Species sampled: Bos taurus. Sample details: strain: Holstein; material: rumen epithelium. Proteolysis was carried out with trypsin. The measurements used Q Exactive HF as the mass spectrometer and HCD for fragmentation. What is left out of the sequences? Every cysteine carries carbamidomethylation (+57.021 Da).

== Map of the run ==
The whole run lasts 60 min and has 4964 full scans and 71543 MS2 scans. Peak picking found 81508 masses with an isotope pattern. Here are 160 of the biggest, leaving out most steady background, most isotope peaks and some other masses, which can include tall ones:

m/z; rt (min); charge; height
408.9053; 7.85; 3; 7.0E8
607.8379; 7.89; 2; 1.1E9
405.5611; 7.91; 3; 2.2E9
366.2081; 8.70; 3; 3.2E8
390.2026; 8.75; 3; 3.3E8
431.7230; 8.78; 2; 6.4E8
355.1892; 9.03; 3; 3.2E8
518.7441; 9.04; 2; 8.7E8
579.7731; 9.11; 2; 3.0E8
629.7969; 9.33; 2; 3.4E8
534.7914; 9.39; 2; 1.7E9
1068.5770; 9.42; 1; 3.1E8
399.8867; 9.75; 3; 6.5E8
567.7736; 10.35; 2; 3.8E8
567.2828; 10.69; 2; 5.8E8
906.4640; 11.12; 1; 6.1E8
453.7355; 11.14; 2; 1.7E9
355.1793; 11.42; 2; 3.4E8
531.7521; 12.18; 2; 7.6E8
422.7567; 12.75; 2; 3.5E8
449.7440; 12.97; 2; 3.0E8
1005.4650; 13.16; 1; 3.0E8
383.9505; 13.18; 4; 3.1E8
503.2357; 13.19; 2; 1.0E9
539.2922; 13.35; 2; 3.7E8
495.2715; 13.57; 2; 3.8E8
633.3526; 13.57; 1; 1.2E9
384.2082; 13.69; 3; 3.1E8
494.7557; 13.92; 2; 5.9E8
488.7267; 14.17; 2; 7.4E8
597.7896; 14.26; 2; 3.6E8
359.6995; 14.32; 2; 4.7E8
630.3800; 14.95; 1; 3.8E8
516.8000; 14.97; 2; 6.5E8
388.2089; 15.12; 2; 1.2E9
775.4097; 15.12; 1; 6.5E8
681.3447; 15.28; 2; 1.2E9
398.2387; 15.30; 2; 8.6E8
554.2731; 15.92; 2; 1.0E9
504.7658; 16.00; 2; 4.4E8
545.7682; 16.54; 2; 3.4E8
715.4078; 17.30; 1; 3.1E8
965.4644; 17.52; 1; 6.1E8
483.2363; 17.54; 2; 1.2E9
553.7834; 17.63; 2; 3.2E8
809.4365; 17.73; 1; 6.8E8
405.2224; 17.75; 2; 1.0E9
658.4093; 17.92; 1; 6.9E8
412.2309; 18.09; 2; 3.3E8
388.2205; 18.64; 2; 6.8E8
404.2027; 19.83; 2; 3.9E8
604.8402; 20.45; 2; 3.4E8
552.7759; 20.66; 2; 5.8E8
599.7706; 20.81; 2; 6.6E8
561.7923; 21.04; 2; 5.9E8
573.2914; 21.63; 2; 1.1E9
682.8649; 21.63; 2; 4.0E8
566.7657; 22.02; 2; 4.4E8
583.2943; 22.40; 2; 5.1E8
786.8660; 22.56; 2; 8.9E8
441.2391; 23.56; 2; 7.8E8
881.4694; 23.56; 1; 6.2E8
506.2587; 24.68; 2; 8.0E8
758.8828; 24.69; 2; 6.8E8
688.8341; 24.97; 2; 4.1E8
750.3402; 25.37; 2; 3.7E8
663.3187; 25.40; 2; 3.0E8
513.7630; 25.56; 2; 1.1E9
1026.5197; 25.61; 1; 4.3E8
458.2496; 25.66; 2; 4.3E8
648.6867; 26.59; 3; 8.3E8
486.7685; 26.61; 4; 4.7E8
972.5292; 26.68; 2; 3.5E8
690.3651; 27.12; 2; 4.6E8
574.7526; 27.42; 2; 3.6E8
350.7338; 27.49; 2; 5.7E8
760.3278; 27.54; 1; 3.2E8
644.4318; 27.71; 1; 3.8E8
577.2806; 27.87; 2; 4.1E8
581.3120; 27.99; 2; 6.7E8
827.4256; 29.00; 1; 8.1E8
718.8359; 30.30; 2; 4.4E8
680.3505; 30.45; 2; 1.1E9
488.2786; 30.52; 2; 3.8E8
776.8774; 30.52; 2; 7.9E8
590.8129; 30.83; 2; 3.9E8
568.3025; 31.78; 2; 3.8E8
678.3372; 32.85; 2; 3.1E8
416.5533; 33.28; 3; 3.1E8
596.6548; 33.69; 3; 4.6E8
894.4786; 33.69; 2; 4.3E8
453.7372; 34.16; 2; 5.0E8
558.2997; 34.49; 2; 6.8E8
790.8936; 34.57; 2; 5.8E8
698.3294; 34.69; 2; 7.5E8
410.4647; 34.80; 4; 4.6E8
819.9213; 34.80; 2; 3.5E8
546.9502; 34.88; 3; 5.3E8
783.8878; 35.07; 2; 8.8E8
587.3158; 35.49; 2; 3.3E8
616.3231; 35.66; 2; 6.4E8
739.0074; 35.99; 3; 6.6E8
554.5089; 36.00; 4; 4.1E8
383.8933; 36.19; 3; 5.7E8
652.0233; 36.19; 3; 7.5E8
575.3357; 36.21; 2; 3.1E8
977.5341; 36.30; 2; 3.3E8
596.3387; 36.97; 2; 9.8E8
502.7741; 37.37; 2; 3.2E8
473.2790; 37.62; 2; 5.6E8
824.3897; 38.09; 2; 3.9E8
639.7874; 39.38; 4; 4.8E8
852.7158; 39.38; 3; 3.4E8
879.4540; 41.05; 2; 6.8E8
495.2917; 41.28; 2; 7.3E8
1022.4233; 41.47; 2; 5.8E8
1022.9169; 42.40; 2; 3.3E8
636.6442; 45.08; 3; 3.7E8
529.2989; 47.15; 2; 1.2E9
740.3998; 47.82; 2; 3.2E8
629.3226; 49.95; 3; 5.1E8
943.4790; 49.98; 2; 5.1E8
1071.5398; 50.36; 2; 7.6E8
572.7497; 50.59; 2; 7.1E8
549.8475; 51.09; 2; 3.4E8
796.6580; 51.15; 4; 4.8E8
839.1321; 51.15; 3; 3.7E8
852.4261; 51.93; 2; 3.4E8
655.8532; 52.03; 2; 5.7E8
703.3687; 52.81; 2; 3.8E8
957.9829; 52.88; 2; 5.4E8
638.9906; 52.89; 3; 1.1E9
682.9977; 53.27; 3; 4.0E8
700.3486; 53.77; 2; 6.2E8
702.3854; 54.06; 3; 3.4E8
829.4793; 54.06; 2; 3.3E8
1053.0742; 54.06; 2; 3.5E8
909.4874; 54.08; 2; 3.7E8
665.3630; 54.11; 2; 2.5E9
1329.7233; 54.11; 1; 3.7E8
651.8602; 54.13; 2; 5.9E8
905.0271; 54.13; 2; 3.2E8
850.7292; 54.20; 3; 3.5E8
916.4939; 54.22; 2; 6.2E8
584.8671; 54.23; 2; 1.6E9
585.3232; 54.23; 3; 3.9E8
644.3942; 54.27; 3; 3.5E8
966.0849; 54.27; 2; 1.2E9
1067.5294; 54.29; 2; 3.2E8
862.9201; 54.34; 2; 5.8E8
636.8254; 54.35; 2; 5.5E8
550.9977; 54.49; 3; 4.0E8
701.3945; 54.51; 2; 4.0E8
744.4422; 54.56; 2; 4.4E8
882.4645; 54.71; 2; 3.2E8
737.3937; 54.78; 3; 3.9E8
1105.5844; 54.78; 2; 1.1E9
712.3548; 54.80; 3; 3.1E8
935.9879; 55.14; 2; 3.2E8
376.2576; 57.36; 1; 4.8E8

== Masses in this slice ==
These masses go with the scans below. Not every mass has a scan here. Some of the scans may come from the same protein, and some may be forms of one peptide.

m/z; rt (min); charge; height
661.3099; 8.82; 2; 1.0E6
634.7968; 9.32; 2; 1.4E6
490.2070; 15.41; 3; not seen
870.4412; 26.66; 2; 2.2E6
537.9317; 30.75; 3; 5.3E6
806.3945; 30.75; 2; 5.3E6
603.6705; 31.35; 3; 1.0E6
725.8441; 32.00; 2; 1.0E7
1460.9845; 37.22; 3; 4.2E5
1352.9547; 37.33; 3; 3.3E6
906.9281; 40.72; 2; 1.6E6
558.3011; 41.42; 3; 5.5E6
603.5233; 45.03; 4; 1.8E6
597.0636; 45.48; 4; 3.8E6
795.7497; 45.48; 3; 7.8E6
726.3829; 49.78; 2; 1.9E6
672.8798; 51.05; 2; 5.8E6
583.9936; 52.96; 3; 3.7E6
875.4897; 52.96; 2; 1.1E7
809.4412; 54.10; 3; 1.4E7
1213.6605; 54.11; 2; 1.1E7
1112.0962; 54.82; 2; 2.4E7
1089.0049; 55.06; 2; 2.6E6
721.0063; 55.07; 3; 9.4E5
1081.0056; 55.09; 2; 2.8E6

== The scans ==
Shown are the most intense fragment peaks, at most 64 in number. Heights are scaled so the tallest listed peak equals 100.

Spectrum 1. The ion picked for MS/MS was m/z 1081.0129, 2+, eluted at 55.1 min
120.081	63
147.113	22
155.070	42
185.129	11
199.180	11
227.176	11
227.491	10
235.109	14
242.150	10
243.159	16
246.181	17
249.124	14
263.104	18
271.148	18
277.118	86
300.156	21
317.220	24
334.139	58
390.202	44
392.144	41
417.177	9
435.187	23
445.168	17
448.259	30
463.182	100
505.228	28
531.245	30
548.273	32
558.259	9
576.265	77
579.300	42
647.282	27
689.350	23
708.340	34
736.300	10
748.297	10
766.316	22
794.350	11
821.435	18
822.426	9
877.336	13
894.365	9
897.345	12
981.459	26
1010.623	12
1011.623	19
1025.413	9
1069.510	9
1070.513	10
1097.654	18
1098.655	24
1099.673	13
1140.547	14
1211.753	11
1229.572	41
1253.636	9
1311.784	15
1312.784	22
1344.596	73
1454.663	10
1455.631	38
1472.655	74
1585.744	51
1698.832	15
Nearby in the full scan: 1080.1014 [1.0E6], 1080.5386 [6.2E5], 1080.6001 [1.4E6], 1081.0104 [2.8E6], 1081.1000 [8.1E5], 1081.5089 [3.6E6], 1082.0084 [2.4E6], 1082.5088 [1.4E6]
Possible sequences: {"ADFELLQDFTCLEMMAVK": "fairly high"}
Protein: BPI fold containing family A, member 2C (BSP30C, Q0PH99)
Marked peaks:
120.081,imm(F)
147.113,y(1)
199.180,internal LL-CO
227.176,internal LL
235.109,internal DF-CO
242.150,internal LQ
246.181,y(2)
249.124,internal FT
263.104,internal DF
277.118,internal FE
317.220,y(3)
334.139,b(3)
390.202,internal FEL
392.144,internal DFE
435.187,a(4)
445.168,b(4)-H2O
448.259,y(4)
463.182,b(4)
505.228,internal DFEL
548.273,a(5)
558.259,b(5)-H2O
576.265,b(5)
579.300,y(5)
689.350,b(6)
708.340,y(6)
821.435,y(7)
981.459,y(8)
1229.572,y(10)
1344.596,y(11)
1454.663,y(12)-H2O
1455.631,y(12)-NH3
1472.655,y(12)
1585.744,y(13)
1698.832,y(14)

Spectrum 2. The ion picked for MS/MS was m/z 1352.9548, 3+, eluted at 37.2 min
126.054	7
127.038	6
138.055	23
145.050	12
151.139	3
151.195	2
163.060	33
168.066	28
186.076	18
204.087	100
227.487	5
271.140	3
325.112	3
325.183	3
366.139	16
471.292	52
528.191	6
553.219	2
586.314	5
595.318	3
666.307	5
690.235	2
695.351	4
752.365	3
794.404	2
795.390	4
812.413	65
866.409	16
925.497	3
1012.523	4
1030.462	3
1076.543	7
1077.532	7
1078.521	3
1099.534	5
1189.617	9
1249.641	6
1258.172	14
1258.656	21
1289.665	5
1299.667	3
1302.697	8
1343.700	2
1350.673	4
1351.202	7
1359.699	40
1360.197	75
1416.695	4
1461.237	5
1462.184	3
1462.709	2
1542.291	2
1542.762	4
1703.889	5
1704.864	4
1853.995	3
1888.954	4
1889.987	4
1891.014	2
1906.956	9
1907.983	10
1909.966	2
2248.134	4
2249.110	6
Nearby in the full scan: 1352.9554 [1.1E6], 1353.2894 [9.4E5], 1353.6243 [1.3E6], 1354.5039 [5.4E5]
Possible sequences: {"GNVVTSHGNPILLN(HexNAc2Hex7)SSIPEDPNIK via the M+1 peak": "fairly high"}
Protein: 5'-nucleotidase (NT5E, Q05927)
Marked peaks:
138.055,ox HexNAc fragment
168.066,ox HexNAc-2H2O
186.076,ox HexNAc-H2O
204.087,ox HexNAc
271.140,b(3)
325.183,internal NPI
366.139,ox HexHexNAc
471.292,y(4)
528.191,ox Hex2HexNAc
553.219,internal PEDPN
586.314,y(5)
595.318,b(12)++
666.307,internal PEDPNI
695.351,b(7)
752.365,b(8)
794.404,y(7)-H2O
795.390,y(7)-NH3
812.413,y(7)
866.409,b(9)
925.497,y(8)
1012.523,y(9)
1076.543,b(11)
1189.617,b(12)
1258.172,Y0++
1302.697,b(13)
1359.699,Y1++
1360.197,Y1++ isotope
1461.237,Y2++
1542.291,Y3++
1703.889,b(17)

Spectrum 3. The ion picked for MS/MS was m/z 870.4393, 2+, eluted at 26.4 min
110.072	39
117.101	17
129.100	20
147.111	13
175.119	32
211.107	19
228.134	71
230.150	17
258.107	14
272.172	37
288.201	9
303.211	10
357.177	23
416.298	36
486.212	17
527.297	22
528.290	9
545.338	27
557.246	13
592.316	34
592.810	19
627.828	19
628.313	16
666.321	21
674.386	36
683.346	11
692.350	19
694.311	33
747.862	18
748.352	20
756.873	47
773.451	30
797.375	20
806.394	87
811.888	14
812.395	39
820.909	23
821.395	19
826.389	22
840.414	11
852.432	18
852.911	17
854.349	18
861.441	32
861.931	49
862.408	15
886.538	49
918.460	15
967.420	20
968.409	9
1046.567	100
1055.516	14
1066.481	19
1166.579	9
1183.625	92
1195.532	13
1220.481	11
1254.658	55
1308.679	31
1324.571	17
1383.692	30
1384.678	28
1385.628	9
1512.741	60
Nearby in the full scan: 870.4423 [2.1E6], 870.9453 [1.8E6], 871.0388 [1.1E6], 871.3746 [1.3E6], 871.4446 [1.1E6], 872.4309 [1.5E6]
Possible sequences: {"VQEEAHCLVEELRK": "high"}
Protein: unspecific monooxygenase (CYP2C90, A0AAA9TR99)
Marked peaks:
110.072,imm(H)
129.100,y(1)-H2O
147.111,y(1)
211.107,b(2)-NH3
228.134,b(2)
258.107,internal QE
303.211,y(2)
357.177,b(3)
416.298,y(3)
486.212,b(4)
545.338,y(4)
557.246,b(5)
592.316,y(9)++
627.828,y(10)++
666.321,a(6)
674.386,y(5)
683.346,y(11)-H2O++
692.350,y(11)++
694.311,b(6)
747.862,y(12)-H2O++
748.352,y(12)-NH3++
756.873,y(12)++
773.451,y(6)
797.375,b(13)++
811.888,y(13)-H2O++
812.395,y(13)-NH3++
820.909,y(13)++
854.349,b(7)
861.441,parent-H2O++
861.931,parent-NH3++
886.538,y(7)
967.420,b(8)
1046.567,y(8)
1066.481,b(9)
1166.579,y(9)-NH3
1183.625,y(9)
1195.532,b(10)
1254.658,y(10)
1324.571,b(11)
1383.692,y(11)
1512.741,y(12)

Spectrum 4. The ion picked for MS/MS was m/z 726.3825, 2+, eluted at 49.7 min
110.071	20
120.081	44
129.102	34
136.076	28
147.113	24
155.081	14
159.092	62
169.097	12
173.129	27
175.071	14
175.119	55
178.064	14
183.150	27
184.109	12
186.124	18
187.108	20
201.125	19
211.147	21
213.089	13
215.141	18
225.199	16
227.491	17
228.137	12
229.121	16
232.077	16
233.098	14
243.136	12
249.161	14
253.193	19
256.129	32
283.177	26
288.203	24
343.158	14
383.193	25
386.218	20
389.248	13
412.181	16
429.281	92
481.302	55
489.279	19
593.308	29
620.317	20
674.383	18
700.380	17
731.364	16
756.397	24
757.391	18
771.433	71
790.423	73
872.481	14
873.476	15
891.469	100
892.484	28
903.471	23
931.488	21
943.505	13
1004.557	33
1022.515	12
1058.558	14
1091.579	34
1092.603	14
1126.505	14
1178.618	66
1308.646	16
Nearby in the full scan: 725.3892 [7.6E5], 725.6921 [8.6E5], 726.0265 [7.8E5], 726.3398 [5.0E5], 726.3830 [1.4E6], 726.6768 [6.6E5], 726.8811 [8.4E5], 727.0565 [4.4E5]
Possible sequences: {"SSVSSLTGLMSNIR": "high"}
Protein: BPI fold containing family A, member 2C (BSP30C, Q0PH99)
Marked peaks:
175.071,b(2)
175.119,y(1)
256.129,b(3)-H2O
288.203,y(2)
343.158,b(4)-H2O
489.279,y(4)
620.317,y(5)
790.423,y(7)
891.469,y(8)
1004.557,y(9)
1091.579,y(10)
1178.618,y(11)

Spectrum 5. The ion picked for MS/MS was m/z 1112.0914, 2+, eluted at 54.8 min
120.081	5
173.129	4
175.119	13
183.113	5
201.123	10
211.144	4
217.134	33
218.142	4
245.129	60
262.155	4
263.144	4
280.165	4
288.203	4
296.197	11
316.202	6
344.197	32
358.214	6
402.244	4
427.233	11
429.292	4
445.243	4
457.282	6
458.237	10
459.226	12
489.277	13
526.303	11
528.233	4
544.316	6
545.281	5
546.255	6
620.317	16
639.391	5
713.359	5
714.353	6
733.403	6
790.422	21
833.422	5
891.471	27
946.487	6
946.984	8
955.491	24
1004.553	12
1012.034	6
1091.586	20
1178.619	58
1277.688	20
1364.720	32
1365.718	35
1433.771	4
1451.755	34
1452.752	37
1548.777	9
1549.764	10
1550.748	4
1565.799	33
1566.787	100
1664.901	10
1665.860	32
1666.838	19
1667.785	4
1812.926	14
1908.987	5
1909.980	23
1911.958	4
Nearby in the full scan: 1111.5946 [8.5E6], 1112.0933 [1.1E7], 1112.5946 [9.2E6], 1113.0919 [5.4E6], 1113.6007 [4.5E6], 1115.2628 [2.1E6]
Relative to scan 4, this peptide measures about 771.42 Da heavier. The peaks in common include that scan's y(2), y(4), y(5), y(7), y(8), y(9), y(10) and y(11). Shifted by that mass: that scan's b(2) to 946.487 (b(9) here).
Possible sequences: {"ISLPFVN(deam)SSVSSLTGLMSNIR": "high"}
Protein: BPI fold containing family A, member 2C (BSP30C, Q0PH99)
Marked peaks:
120.081,imm(F)
173.129,a(2)
175.119,y(1)
183.113,b(2)-H2O
201.123,b(2)
211.144,internal LP
217.134,internal PF-CO
245.129,internal PF
288.203,y(2)
296.197,b(3)-H2O
344.197,internal PFV
358.214,internal LPF
402.244,y(3)
445.243,internal SLPF
457.282,internal LPFV
459.226,internal PFVN(deam)
489.277,y(4)
546.255,internal PFVN(deam)S
620.317,y(5)
639.391,b(6)-H2O
733.403,y(6)
790.422,y(7)
833.422,y(16)++
891.471,y(8)
946.487,b(9)
946.984,y(18)-NH3++
955.491,y(18)++
1004.553,y(9)
1012.034,y(19)++
1091.586,y(10)
1178.619,y(11)
1277.688,y(12)
1364.720,y(13)
1365.718,y(13) isotope
1433.771,b(14)
1451.755,y(14)
1452.752,y(14) isotope
1548.777,y(15)-H2O
1549.764,y(15)-NH3
1566.787,y(15)
1665.860,y(16)
1812.926,y(17)
1909.980,y(18)

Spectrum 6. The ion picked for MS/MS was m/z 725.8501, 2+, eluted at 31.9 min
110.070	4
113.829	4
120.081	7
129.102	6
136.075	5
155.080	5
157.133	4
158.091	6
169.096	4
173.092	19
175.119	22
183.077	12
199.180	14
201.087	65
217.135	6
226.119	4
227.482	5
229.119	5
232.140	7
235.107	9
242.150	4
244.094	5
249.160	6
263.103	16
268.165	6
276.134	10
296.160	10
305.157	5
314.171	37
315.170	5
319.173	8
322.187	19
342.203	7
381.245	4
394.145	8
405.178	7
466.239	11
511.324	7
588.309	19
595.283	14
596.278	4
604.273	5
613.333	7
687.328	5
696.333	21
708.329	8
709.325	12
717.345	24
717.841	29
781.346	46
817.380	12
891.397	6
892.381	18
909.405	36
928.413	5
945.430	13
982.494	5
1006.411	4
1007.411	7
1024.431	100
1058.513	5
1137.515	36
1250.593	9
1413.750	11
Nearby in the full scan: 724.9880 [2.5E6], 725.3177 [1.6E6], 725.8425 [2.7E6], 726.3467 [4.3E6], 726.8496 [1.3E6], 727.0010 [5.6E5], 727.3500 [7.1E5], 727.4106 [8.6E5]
Possible sequences: {"EALIDQGEEFSGR": "fairly high"}
Protein: unspecific monooxygenase (CYP2C90, A0AAA9TR99)
Marked peaks:
120.081,imm(F)
158.091,y(1)-NH3
173.092,a(2)
175.119,y(1)
183.077,b(2)-H2O
201.087,b(2)
229.119,internal ID
232.140,y(2)
235.107,internal FS
244.094,internal DQ
296.160,b(3)-H2O
314.171,b(3)
319.173,y(3)
342.203,internal LID
466.239,y(4)
595.283,y(5)
781.346,y(7)
891.397,y(8)-H2O
892.381,y(8)-NH3
909.405,y(8)
1007.411,y(9)-NH3
1024.431,y(9)
1137.515,y(10)
1250.593,y(11)

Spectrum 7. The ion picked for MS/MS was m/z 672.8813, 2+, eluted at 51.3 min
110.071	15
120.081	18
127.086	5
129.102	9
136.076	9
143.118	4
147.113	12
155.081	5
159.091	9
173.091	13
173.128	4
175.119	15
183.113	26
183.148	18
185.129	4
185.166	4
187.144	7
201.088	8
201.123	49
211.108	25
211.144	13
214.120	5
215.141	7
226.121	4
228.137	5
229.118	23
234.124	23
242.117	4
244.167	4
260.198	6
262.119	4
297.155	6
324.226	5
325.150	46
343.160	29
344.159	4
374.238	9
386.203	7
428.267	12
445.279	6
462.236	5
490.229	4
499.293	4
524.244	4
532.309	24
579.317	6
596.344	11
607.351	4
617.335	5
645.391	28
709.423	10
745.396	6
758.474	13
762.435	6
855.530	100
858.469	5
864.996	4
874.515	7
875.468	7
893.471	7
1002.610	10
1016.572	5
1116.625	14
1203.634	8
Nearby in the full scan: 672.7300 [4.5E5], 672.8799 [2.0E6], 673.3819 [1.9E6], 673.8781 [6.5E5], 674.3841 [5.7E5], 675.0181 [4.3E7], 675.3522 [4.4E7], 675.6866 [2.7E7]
Possible sequences: {"EVNFPILSANIK": "high"}
Protein: 5'-nucleotidase (NT5E, Q05927)
Marked peaks:
120.081,imm(F)
129.102,y(1)-H2O
147.113,y(1)
183.148,internal PI-CO
201.123,a(2)
211.108,b(2)-H2O
211.144,internal PI
214.120,internal VN
229.118,b(2)
234.124,internal NF-CO
260.198,y(2)
262.119,internal NF
324.226,internal PIL
325.150,b(3)-H2O
343.160,b(3)
374.238,y(3)
386.203,internal LSAN
428.267,y(8)++
445.279,y(4)
462.236,a(4)
490.229,b(4)
532.309,y(5)
596.344,internal PILSAN
645.391,y(6)
758.474,y(7)
855.530,y(8)
1002.610,y(9)
1116.625,y(10)

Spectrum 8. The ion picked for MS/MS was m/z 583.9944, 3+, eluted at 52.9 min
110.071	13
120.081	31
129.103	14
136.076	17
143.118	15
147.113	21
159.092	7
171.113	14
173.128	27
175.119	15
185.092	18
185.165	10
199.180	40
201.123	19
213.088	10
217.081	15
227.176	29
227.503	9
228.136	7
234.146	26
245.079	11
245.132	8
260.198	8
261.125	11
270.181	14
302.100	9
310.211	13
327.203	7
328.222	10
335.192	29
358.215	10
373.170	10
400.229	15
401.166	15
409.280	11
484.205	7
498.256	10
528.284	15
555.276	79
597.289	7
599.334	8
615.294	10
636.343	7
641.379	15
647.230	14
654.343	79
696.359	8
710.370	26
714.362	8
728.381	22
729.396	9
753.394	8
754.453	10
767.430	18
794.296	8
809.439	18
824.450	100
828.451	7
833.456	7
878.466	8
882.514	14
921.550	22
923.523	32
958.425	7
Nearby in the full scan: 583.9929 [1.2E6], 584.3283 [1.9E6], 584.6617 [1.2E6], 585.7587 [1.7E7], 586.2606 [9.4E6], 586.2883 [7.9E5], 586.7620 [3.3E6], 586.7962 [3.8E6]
Possible sequences: {"ILTVGDEVVGIVGYTSK": "high"}
Protein: 5'-nucleotidase (NT5E, Q05927)
Marked peaks:
129.103,y(1)-H2O
136.076,imm(Y)
143.118,internal GI-CO
147.113,y(1)
159.092,y(3)-H2O++
171.113,internal GI
173.128,internal TV-CO
199.180,a(2)
201.123,internal TV
217.081,internal DE-CO
227.176,b(2)
234.146,y(2)
245.079,internal DE
270.181,internal VGI
302.100,internal GDE
310.211,b(3)-H2O
327.203,internal GIVG
328.222,b(3)
335.192,y(3)
373.170,internal TVGD
401.166,internal VGDE
409.280,b(4)-H2O
498.256,y(4)
555.276,y(5)
599.334,b(6)
636.343,y(6)-H2O
654.343,y(6)
710.370,b(7)-H2O
728.381,b(7)
753.394,y(15)-H2O++
767.430,y(7)
809.439,b(8)-H2O
824.450,y(8)
923.523,y(9)

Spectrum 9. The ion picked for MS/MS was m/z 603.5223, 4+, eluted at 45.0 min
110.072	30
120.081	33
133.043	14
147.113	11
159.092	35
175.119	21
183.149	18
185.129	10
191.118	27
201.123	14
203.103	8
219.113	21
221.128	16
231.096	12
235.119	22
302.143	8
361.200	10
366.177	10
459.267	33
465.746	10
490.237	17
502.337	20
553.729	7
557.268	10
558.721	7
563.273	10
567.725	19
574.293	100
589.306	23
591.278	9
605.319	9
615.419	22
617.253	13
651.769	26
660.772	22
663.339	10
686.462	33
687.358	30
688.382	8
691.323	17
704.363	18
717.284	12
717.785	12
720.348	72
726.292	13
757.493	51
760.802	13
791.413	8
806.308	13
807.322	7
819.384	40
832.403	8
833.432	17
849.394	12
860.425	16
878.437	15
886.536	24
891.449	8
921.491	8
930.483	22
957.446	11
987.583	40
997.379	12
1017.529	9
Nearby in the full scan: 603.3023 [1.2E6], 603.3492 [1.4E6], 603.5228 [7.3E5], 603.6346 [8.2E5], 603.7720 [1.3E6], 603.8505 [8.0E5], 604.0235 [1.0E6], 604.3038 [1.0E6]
Possible sequences: {"HPDEMSWNHVSMCILN(deam)GGGIR": "medium"}
Protein: 5'-nucleotidase (NT5E, Q05927), if the peptide is right
Marked peaks:
110.072,imm(H)
133.043,imm(C(cam))
159.092,imm(W)
175.119,y(1)
231.096,b(4)-H2O++
235.119,b(2)
459.267,y(5)
557.268,y(6)-NH3
558.721,b(9)-H2O++
567.725,b(9)++
574.293,y(6)
617.253,b(10)++
651.769,b(11)-H2O++
660.772,b(11)++
717.284,b(12)-H2O++
717.785,b(12)-NH3++
726.292,b(12)++
806.308,b(13)++
849.394,y(15)-NH3++
997.379,b(8)

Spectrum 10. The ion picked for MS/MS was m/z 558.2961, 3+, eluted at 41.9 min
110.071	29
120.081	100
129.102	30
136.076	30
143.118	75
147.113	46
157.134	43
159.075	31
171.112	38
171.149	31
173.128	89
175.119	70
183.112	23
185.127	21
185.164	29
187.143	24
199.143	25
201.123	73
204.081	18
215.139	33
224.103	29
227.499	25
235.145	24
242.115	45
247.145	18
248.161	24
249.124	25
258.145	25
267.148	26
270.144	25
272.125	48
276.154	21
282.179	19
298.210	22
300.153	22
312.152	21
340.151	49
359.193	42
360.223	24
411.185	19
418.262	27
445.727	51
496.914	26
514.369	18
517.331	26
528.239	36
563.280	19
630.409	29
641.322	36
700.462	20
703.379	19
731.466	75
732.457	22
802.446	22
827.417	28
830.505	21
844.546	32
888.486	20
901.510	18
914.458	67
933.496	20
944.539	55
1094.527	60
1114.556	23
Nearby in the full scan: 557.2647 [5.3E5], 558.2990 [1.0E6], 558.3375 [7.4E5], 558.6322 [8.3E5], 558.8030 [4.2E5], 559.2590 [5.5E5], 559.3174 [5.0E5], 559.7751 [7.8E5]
Possible sequences: {"GTTVVTSLSSVLHDEK": "high"}
Protein: unspecific monooxygenase (CYP2C90, A0AAA9TR99)
Marked peaks:
110.071,imm(H)
129.102,y(1)-H2O
147.113,y(1)
159.075,b(2)
242.115,b(3)-H2O
258.145,y(2)-H2O
276.154,y(2)
359.193,b(4)
528.239,y(4)
641.322,y(5)
827.417,y(7)
914.458,y(8)
933.496,b(10)
1114.556,y(10)
Probable second peptide in the scan: GDVLTIVAVTK (2+, m/z 558.34): y(2) 248.161, b(3) 272.125, y(4) 418.262, y(5) 517.331, y(7) 731.466, y(8) 844.546

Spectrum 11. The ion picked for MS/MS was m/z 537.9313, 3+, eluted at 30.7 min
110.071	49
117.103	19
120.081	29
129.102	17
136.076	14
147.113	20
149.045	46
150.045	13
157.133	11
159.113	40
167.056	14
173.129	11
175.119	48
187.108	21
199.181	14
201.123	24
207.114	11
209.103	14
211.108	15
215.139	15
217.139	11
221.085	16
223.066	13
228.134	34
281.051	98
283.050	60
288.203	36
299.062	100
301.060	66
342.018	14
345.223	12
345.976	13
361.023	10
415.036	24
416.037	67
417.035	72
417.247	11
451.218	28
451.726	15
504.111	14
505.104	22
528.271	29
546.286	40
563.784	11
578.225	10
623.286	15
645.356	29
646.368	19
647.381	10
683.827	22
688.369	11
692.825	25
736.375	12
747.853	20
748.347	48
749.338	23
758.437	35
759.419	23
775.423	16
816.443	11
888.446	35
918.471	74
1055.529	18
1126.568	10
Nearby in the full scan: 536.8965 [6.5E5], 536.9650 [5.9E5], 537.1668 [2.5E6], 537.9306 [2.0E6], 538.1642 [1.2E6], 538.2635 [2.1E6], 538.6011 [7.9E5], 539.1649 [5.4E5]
Against scan 3, the neutral mass is about 128.09 Da lighter. The peaks in common include that scan's b(2). Shifted by that mass: scan 3's y(2) to 175.119 (y(1) here), y(3) to 288.203 (y(2) here), y(4) to 417.247 (y(3) here), y(5) to 546.286 (y(4) here), y(6) to 645.356 (y(5) here).
Possible sequences: {"VQEEAHCLVEELR": "high"}
Protein: unspecific monooxygenase (CYP2C90, A0AAA9TR99)
Marked peaks:
110.071,imm(H)
175.119,y(1)
211.108,b(2)-NH3
228.134,b(2)
288.203,y(2)
417.247,y(3)
528.271,y(8)++
546.286,y(4)
563.784,y(9)++
645.356,y(5)
683.827,y(11)-H2O++
692.825,y(11)++
747.853,y(12)-H2O++
748.347,y(12)-NH3++
758.437,y(6)
918.471,y(7)
1055.529,y(8)
1126.568,y(9)

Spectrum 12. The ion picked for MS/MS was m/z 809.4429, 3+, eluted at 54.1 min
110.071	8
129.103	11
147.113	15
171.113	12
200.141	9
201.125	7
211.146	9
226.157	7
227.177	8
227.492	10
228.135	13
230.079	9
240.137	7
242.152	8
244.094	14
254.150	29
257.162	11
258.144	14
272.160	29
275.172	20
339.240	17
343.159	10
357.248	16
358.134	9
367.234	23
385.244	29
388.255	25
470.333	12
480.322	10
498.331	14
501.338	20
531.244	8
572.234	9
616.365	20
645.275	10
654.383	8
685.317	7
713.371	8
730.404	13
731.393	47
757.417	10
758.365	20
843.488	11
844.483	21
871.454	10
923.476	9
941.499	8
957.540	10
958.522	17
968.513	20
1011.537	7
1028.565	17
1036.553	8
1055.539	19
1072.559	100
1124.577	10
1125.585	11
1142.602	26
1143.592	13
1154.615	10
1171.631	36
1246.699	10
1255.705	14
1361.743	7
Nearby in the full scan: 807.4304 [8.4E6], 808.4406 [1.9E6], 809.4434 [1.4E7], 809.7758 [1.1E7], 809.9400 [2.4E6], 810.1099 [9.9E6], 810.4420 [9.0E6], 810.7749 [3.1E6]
Possible sequences: {"IGTIISSLNENLVNNLN(deam)DILQK": "fairly high", "IGTIISSLNENLVNN(deam)LNDILQK": "very low"}
The site of the modification is ambiguous.
Protein: BPI fold containing family A, member 2C (BSP30C, Q0PH99)
Marked peaks (top candidate):
129.103,y(1)-H2O
147.113,y(1)
171.113,b(2)
200.141,internal LN-CO
201.125,internal IS
227.177,internal II
228.135,internal LN
244.094,internal NE
254.150,b(3)-H2O
257.162,y(2)-H2O
258.144,y(2)-NH3
272.160,b(3)
275.172,y(2)
343.159,internal NLN(deam)
357.248,a(4)
358.134,internal NEN
367.234,b(4)-H2O
385.244,b(4)
388.255,y(3)
470.333,a(5)
480.322,b(5)-H2O
498.331,b(5)
501.338,y(4)
616.365,y(5)
654.383,b(7)-H2O
731.393,y(6)
844.483,y(7)
941.499,y(8)-NH3
958.522,y(8)
1011.537,b(10)-NH3
1028.565,b(10)
1055.539,y(9)-NH3
1072.559,y(9)
1125.585,b(11)-NH3
1142.602,b(11)
1154.615,y(10)-NH3
1171.631,y(10)
1255.705,b(12)

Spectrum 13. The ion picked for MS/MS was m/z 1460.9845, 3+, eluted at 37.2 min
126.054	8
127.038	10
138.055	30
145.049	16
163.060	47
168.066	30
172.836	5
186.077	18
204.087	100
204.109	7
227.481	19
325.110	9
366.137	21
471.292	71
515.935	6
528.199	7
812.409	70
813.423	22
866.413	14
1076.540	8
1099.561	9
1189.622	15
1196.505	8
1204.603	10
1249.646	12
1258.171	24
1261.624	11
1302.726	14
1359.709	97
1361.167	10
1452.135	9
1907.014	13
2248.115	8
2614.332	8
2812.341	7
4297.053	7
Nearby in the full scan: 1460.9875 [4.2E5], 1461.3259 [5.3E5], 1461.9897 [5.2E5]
Possible sequences: {"GNVVTSHGNPILLN(HexNAc2Hex9)SSIPEDPNIK via the M+1 peak": "fairly high"}
Protein: 5'-nucleotidase (NT5E, Q05927)
Marked peaks:
138.055,ox HexNAc fragment
168.066,ox HexNAc-2H2O
186.077,ox HexNAc-H2O
204.087,ox HexNAc
366.137,ox HexHexNAc
471.292,y(4)
528.199,ox Hex2HexNAc
812.409,y(7)
866.413,b(9)
1076.540,b(11)
1099.561,y(10)
1189.622,b(12)
1258.171,Y0++
1302.726,b(13)
1359.709,Y1++

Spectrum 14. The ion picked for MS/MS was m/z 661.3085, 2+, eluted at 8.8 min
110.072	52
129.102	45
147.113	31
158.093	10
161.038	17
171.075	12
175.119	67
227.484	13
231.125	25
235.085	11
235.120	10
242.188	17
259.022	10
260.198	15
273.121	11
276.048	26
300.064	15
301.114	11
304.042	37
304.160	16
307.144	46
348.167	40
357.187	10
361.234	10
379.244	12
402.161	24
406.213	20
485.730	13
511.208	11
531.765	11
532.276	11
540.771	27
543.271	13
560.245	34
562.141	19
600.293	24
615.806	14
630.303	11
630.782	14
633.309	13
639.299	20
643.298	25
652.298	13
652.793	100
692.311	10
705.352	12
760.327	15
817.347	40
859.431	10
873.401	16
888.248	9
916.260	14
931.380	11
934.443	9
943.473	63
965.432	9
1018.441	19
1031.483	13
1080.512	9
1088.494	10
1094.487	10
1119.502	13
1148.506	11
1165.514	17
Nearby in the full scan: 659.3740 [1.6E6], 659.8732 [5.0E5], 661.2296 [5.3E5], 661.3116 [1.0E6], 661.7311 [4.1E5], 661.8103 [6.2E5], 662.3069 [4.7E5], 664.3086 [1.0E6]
Possible sequences: {"RAECLTQCGAR": "high"}
Protein: procollagen-proline 3-dioxygenase (P3H3, A0AAA9T1J2)
Marked peaks:
158.093,y(1)-NH3
175.119,y(1)
307.144,b(5)-NH3++
357.187,b(3)
630.303,b(5)
652.298,parent-H2O++
652.793,parent-NH3++
692.311,y(6)
965.432,y(8)
1094.487,y(9)
1165.514,y(10)

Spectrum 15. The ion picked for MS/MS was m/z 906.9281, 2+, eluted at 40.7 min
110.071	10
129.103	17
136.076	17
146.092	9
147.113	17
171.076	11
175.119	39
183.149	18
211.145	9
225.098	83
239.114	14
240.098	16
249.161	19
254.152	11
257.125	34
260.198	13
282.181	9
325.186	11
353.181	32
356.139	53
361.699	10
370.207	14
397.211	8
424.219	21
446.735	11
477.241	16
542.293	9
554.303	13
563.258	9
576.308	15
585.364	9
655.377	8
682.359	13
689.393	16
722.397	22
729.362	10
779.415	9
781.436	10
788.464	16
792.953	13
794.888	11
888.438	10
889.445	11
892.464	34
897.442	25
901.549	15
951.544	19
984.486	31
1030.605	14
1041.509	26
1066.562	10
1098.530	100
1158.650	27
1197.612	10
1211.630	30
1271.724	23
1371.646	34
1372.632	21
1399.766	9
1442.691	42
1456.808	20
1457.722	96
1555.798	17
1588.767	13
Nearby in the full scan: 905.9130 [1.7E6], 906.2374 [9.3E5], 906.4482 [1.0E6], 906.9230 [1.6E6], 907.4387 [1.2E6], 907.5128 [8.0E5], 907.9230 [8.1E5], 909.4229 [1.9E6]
Possible sequences: {"SHMPYMDAVVHEIQR": "high"}
Protein: unspecific monooxygenase (CYP2C90, A0AAA9TR99)
Marked peaks:
110.071,imm(H)
136.076,imm(Y)
175.119,y(1)
225.098,b(2)
356.139,b(3)
682.359,y(5)
729.362,y(12)++
781.436,y(6)
794.888,y(13)++
951.544,y(8)
1066.562,y(9)
1197.612,y(10)
1457.722,y(12)
1588.767,y(13)

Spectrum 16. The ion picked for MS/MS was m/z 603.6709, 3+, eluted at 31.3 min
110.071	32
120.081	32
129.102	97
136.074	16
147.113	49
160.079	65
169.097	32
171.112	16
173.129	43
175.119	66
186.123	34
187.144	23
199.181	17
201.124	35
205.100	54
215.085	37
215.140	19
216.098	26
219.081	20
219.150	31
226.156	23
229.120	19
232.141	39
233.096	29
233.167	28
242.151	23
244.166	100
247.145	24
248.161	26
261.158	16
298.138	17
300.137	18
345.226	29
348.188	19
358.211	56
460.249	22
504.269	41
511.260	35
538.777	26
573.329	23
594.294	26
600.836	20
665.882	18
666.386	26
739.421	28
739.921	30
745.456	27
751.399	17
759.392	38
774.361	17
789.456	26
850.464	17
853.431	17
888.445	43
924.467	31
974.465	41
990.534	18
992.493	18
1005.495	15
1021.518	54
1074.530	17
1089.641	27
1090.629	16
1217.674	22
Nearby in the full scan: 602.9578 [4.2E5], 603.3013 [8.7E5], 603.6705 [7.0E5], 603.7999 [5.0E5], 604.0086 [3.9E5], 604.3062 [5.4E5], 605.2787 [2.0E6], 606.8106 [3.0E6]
Possible sequences: {"MTVFIQTDKPLYKPK": "high"}
Protein: CD109 antigen (CD109, A0A3Q1M6A2)
Marked peaks:
120.081,imm(F)
129.102,y(1)-H2O
136.074,imm(Y)
147.113,y(1)
205.100,a(2)
215.085,b(2)-H2O
226.156,y(2)-H2O
233.096,b(2)
244.166,y(2)
600.836,y(10)-NH3++
665.882,y(11)++
666.386,y(11)++ isotope
739.421,y(12)++
739.921,y(12)++ isotope
745.456,y(6)
1089.641,y(9)
1217.674,y(10)

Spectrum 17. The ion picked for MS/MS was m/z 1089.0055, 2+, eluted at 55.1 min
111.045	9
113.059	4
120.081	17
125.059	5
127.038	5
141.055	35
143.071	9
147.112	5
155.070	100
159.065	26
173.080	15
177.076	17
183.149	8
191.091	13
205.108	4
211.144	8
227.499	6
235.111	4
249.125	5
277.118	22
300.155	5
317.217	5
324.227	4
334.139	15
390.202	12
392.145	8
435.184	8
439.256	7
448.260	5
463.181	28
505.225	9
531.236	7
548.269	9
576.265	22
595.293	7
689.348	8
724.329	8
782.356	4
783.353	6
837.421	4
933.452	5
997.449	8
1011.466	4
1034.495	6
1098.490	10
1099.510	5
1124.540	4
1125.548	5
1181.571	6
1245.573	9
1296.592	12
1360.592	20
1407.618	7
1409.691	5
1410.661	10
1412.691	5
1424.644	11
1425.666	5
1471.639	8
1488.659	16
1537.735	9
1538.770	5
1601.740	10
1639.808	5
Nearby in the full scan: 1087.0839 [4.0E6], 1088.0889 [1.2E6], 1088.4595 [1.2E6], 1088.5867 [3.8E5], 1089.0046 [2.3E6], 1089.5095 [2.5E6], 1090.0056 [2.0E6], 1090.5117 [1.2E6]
Compared with scan 1, the neutral mass is about 15.99 Da heavier. The peaks in common include that scan's b(3), b(4), b(5), b(6), y(1), y(3) and y(4). Shifted by that mass: scan 1's y(5) to 595.293, y(6) to 724.329, y(7) to 837.421, y(8) to 997.449, y(10) to 1245.573.
Possible sequences: {"ADFELLQDFTCLEM(ox)MAVK": "fairly high", "ADFELLQDFTCLEMM(ox)AVK": "very low"}
The site of the modification is ambiguous.
Protein: BPI fold containing family A, member 2C (BSP30C, Q0PH99)
Marked peaks (top candidate):
120.081,imm(F)
147.112,y(1)
317.217,y(3)
334.139,b(3)
390.202,internal FEL
392.145,internal DFE
435.184,a(4)
448.260,y(4)
463.181,b(4)
505.225,internal DFEL
548.269,a(5)
576.265,b(5)
595.293,y(5)
689.348,b(6)
724.329,y(6)
837.421,y(7)
933.452,y(8)-CH4SO
997.449,y(8)
1034.495,y(9)-CH4SO
1098.490,y(9)
1181.571,y(10)-CH4SO
1245.573,y(10)
1296.592,y(11)-CH4SO
1360.592,y(11)
1424.644,y(12)-CH4SO
1471.639,y(12)-NH3
1488.659,y(12)
1537.735,y(13)-CH4SO
1601.740,y(13)

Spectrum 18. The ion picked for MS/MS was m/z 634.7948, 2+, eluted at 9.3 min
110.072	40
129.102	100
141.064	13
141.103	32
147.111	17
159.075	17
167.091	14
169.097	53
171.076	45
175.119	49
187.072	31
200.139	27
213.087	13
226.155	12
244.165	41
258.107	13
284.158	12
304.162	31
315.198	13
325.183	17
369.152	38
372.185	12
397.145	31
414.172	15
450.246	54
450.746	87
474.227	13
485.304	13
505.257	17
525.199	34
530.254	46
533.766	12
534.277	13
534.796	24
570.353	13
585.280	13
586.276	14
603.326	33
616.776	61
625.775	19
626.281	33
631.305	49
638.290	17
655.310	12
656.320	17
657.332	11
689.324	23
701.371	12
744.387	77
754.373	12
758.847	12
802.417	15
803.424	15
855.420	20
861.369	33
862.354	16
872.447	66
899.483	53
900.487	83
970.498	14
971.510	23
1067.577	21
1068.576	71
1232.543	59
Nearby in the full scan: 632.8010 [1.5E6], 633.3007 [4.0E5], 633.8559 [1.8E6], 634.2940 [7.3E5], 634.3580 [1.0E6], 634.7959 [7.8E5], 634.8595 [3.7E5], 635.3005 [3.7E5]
Possible sequences: {"SDGHQLTPEER": "high"}
Protein: CD109 antigen (CD109, A0A3Q1M6A2)
Marked peaks:
110.072,imm(H)
175.119,y(1)
304.162,y(2)
369.152,a(4)
397.145,b(4)
505.257,y(8)++
525.199,b(5)
530.254,y(4)
533.766,y(9)++
626.281,parent-NH3++
631.305,y(5)
638.290,b(6)
744.387,y(6)
855.420,y(7)-NH3
872.447,y(7)

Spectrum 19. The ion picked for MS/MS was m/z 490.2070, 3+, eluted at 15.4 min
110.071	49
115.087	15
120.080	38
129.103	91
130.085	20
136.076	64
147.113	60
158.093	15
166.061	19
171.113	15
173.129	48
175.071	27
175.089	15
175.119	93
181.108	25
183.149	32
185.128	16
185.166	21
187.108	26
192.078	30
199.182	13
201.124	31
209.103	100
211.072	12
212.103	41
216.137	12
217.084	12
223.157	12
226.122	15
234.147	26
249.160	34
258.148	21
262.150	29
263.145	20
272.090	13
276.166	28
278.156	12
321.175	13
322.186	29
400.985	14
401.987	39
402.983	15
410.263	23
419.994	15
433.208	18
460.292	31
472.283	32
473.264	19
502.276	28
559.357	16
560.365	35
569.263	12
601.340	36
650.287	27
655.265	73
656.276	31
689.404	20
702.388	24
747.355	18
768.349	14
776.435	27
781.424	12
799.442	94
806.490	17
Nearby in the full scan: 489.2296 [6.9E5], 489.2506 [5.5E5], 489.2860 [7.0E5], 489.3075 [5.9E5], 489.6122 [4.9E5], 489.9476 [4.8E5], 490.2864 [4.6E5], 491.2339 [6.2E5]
Possible sequences: unassigned
A peptide near this m/z would explain some peaks: AHIAFKPTVAQQR (3+, m/z 489.61): y(1) 175.119, b(2) 209.103, b(3) 322.186, y(4) 502.276, y(5) 601.340, y(6) 702.388, y(7) 799.442

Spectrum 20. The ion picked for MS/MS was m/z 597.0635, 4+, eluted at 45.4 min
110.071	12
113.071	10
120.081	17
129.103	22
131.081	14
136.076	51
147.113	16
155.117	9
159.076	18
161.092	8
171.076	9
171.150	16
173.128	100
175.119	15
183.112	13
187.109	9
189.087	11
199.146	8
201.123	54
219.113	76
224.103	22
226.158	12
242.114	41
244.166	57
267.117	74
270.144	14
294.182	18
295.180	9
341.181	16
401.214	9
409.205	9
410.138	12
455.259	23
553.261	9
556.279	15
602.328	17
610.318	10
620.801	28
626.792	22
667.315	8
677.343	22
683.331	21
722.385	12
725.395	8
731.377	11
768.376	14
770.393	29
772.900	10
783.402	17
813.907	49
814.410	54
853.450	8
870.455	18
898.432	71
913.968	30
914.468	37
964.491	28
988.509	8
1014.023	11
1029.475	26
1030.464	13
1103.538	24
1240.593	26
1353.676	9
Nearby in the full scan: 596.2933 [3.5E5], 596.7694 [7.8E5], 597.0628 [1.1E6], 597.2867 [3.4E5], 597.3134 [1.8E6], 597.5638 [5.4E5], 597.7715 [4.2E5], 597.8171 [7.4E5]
Relative to scan 10, the neutral mass is about 712.36 Da heavier. Recurring here: scan 10's b(2) and y(1). Moved by the same mass: scan 10's y(2) to 988.509 (y(8) here), y(4) to 1240.593 (y(10) here), y(5) to 1353.676 (y(11) here).
Possible sequences: {"GTTVVTSLSSVLHDEKEFPNPK": "high"}
Protein: unspecific monooxygenase (CYP2C90, A0AAA9TR99)
Marked peaks:
110.071,imm(H)
120.081,imm(F)
129.103,y(1)-H2O
131.081,a(2)
147.113,y(1)
159.076,b(2)
242.114,b(3)-H2O
244.166,y(2)
341.181,b(4)-H2O
455.259,y(4)
602.328,y(5)
620.801,y(10)++
677.343,y(11)++
731.377,y(6)
770.393,y(13)++
813.907,y(14)++
814.410,y(14)++ isotope
870.455,y(15)++
913.968,y(16)++
914.468,y(16)++ isotope
964.491,y(17)++
988.509,y(8)
1014.023,y(18)++
1103.538,y(9)
1240.593,y(10)
1353.676,y(11)

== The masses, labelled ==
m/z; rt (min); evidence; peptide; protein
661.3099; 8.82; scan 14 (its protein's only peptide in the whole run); RAECLTQCGAR; P3H3 (rests on one peptide)
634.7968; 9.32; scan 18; SDGHQLTPEER; CD109
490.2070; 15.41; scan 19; unknown; -
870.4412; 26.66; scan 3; VQEEAHCLVEELRK; CYP2C90
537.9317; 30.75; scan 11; VQEEAHCLVEELR; CYP2C90
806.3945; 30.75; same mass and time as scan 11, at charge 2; VQEEAHCLVEELR; CYP2C90
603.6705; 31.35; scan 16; MTVFIQTDKPLYKPK; CD109
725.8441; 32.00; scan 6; EALIDQGEEFSGR; CYP2C90
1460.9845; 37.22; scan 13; GNVVTSHGNPILLN(HexNAc2Hex9)SSIPEDPNIK via the M+1 peak; NT5E
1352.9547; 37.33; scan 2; GNVVTSHGNPILLN(HexNAc2Hex7)SSIPEDPNIK via the M+1 peak; NT5E
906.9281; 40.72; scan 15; SHMPYMDAVVHEIQR; CYP2C90
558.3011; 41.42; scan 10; GTTVVTSLSSVLHDEK; CYP2C90
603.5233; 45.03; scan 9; HPDEMSWNHVSMCILN(deam)GGGIR (uncertain); NT5E, if the peptide is right
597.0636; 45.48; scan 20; GTTVVTSLSSVLHDEKEFPNPK; CYP2C90
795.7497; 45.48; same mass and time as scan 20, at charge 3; GTTVVTSLSSVLHDEKEFPNPK; CYP2C90
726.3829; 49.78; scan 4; SSVSSLTGLMSNIR; BSP30C
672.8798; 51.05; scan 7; EVNFPILSANIK; NT5E
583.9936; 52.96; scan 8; ILTVGDEVVGIVGYTSK; NT5E
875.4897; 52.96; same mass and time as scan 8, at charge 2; ILTVGDEVVGIVGYTSK; NT5E
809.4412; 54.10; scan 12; IGTIISSLNENLVNNLN(deam)DILQK (site uncertain); BSP30C
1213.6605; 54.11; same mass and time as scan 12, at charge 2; IGTIISSLNENLVNNLN(deam)DILQK (site uncertain); BSP30C
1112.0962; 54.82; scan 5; ISLPFVN(deam)SSVSSLTGLMSNIR; BSP30C
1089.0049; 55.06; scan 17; ADFELLQDFTCLEM(ox)MAVK (site uncertain); BSP30C
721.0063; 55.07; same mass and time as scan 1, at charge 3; ADFELLQDFTCLEMMAVK; BSP30C
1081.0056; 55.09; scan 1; ADFELLQDFTCLEMMAVK; BSP30C

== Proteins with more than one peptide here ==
- Scans 1, 4, 5, 12 and 17: 4 peptides of BPI fold containing family A, member 2C (BSP30C, Q0PH99). These scans cover residues 54-71, 180-200 and 223-244 of its 251 residues.
- Scans 2, 7, 8 and 13: 3 peptides of 5'-nucleotidase (NT5E, Q05927). These scans cover residues 134-145, 163-179 and 298-321 of its 574 residues. Scan 9 may belong here too.
- Scans 3, 6, 10, 11, 15 and 20: 6 peptides of unspecific monooxygenase (CYP2C90, A0AAA9TR99). These scans cover residues 85-97, 145-158, 356-370 and 397-418 of its 503 residues.
- Scans 16 and 18: 2 peptides of CD109 antigen (CD109, A0A3Q1M6A2). These scans cover residues 129-143 and 375-385 of its 1445 residues.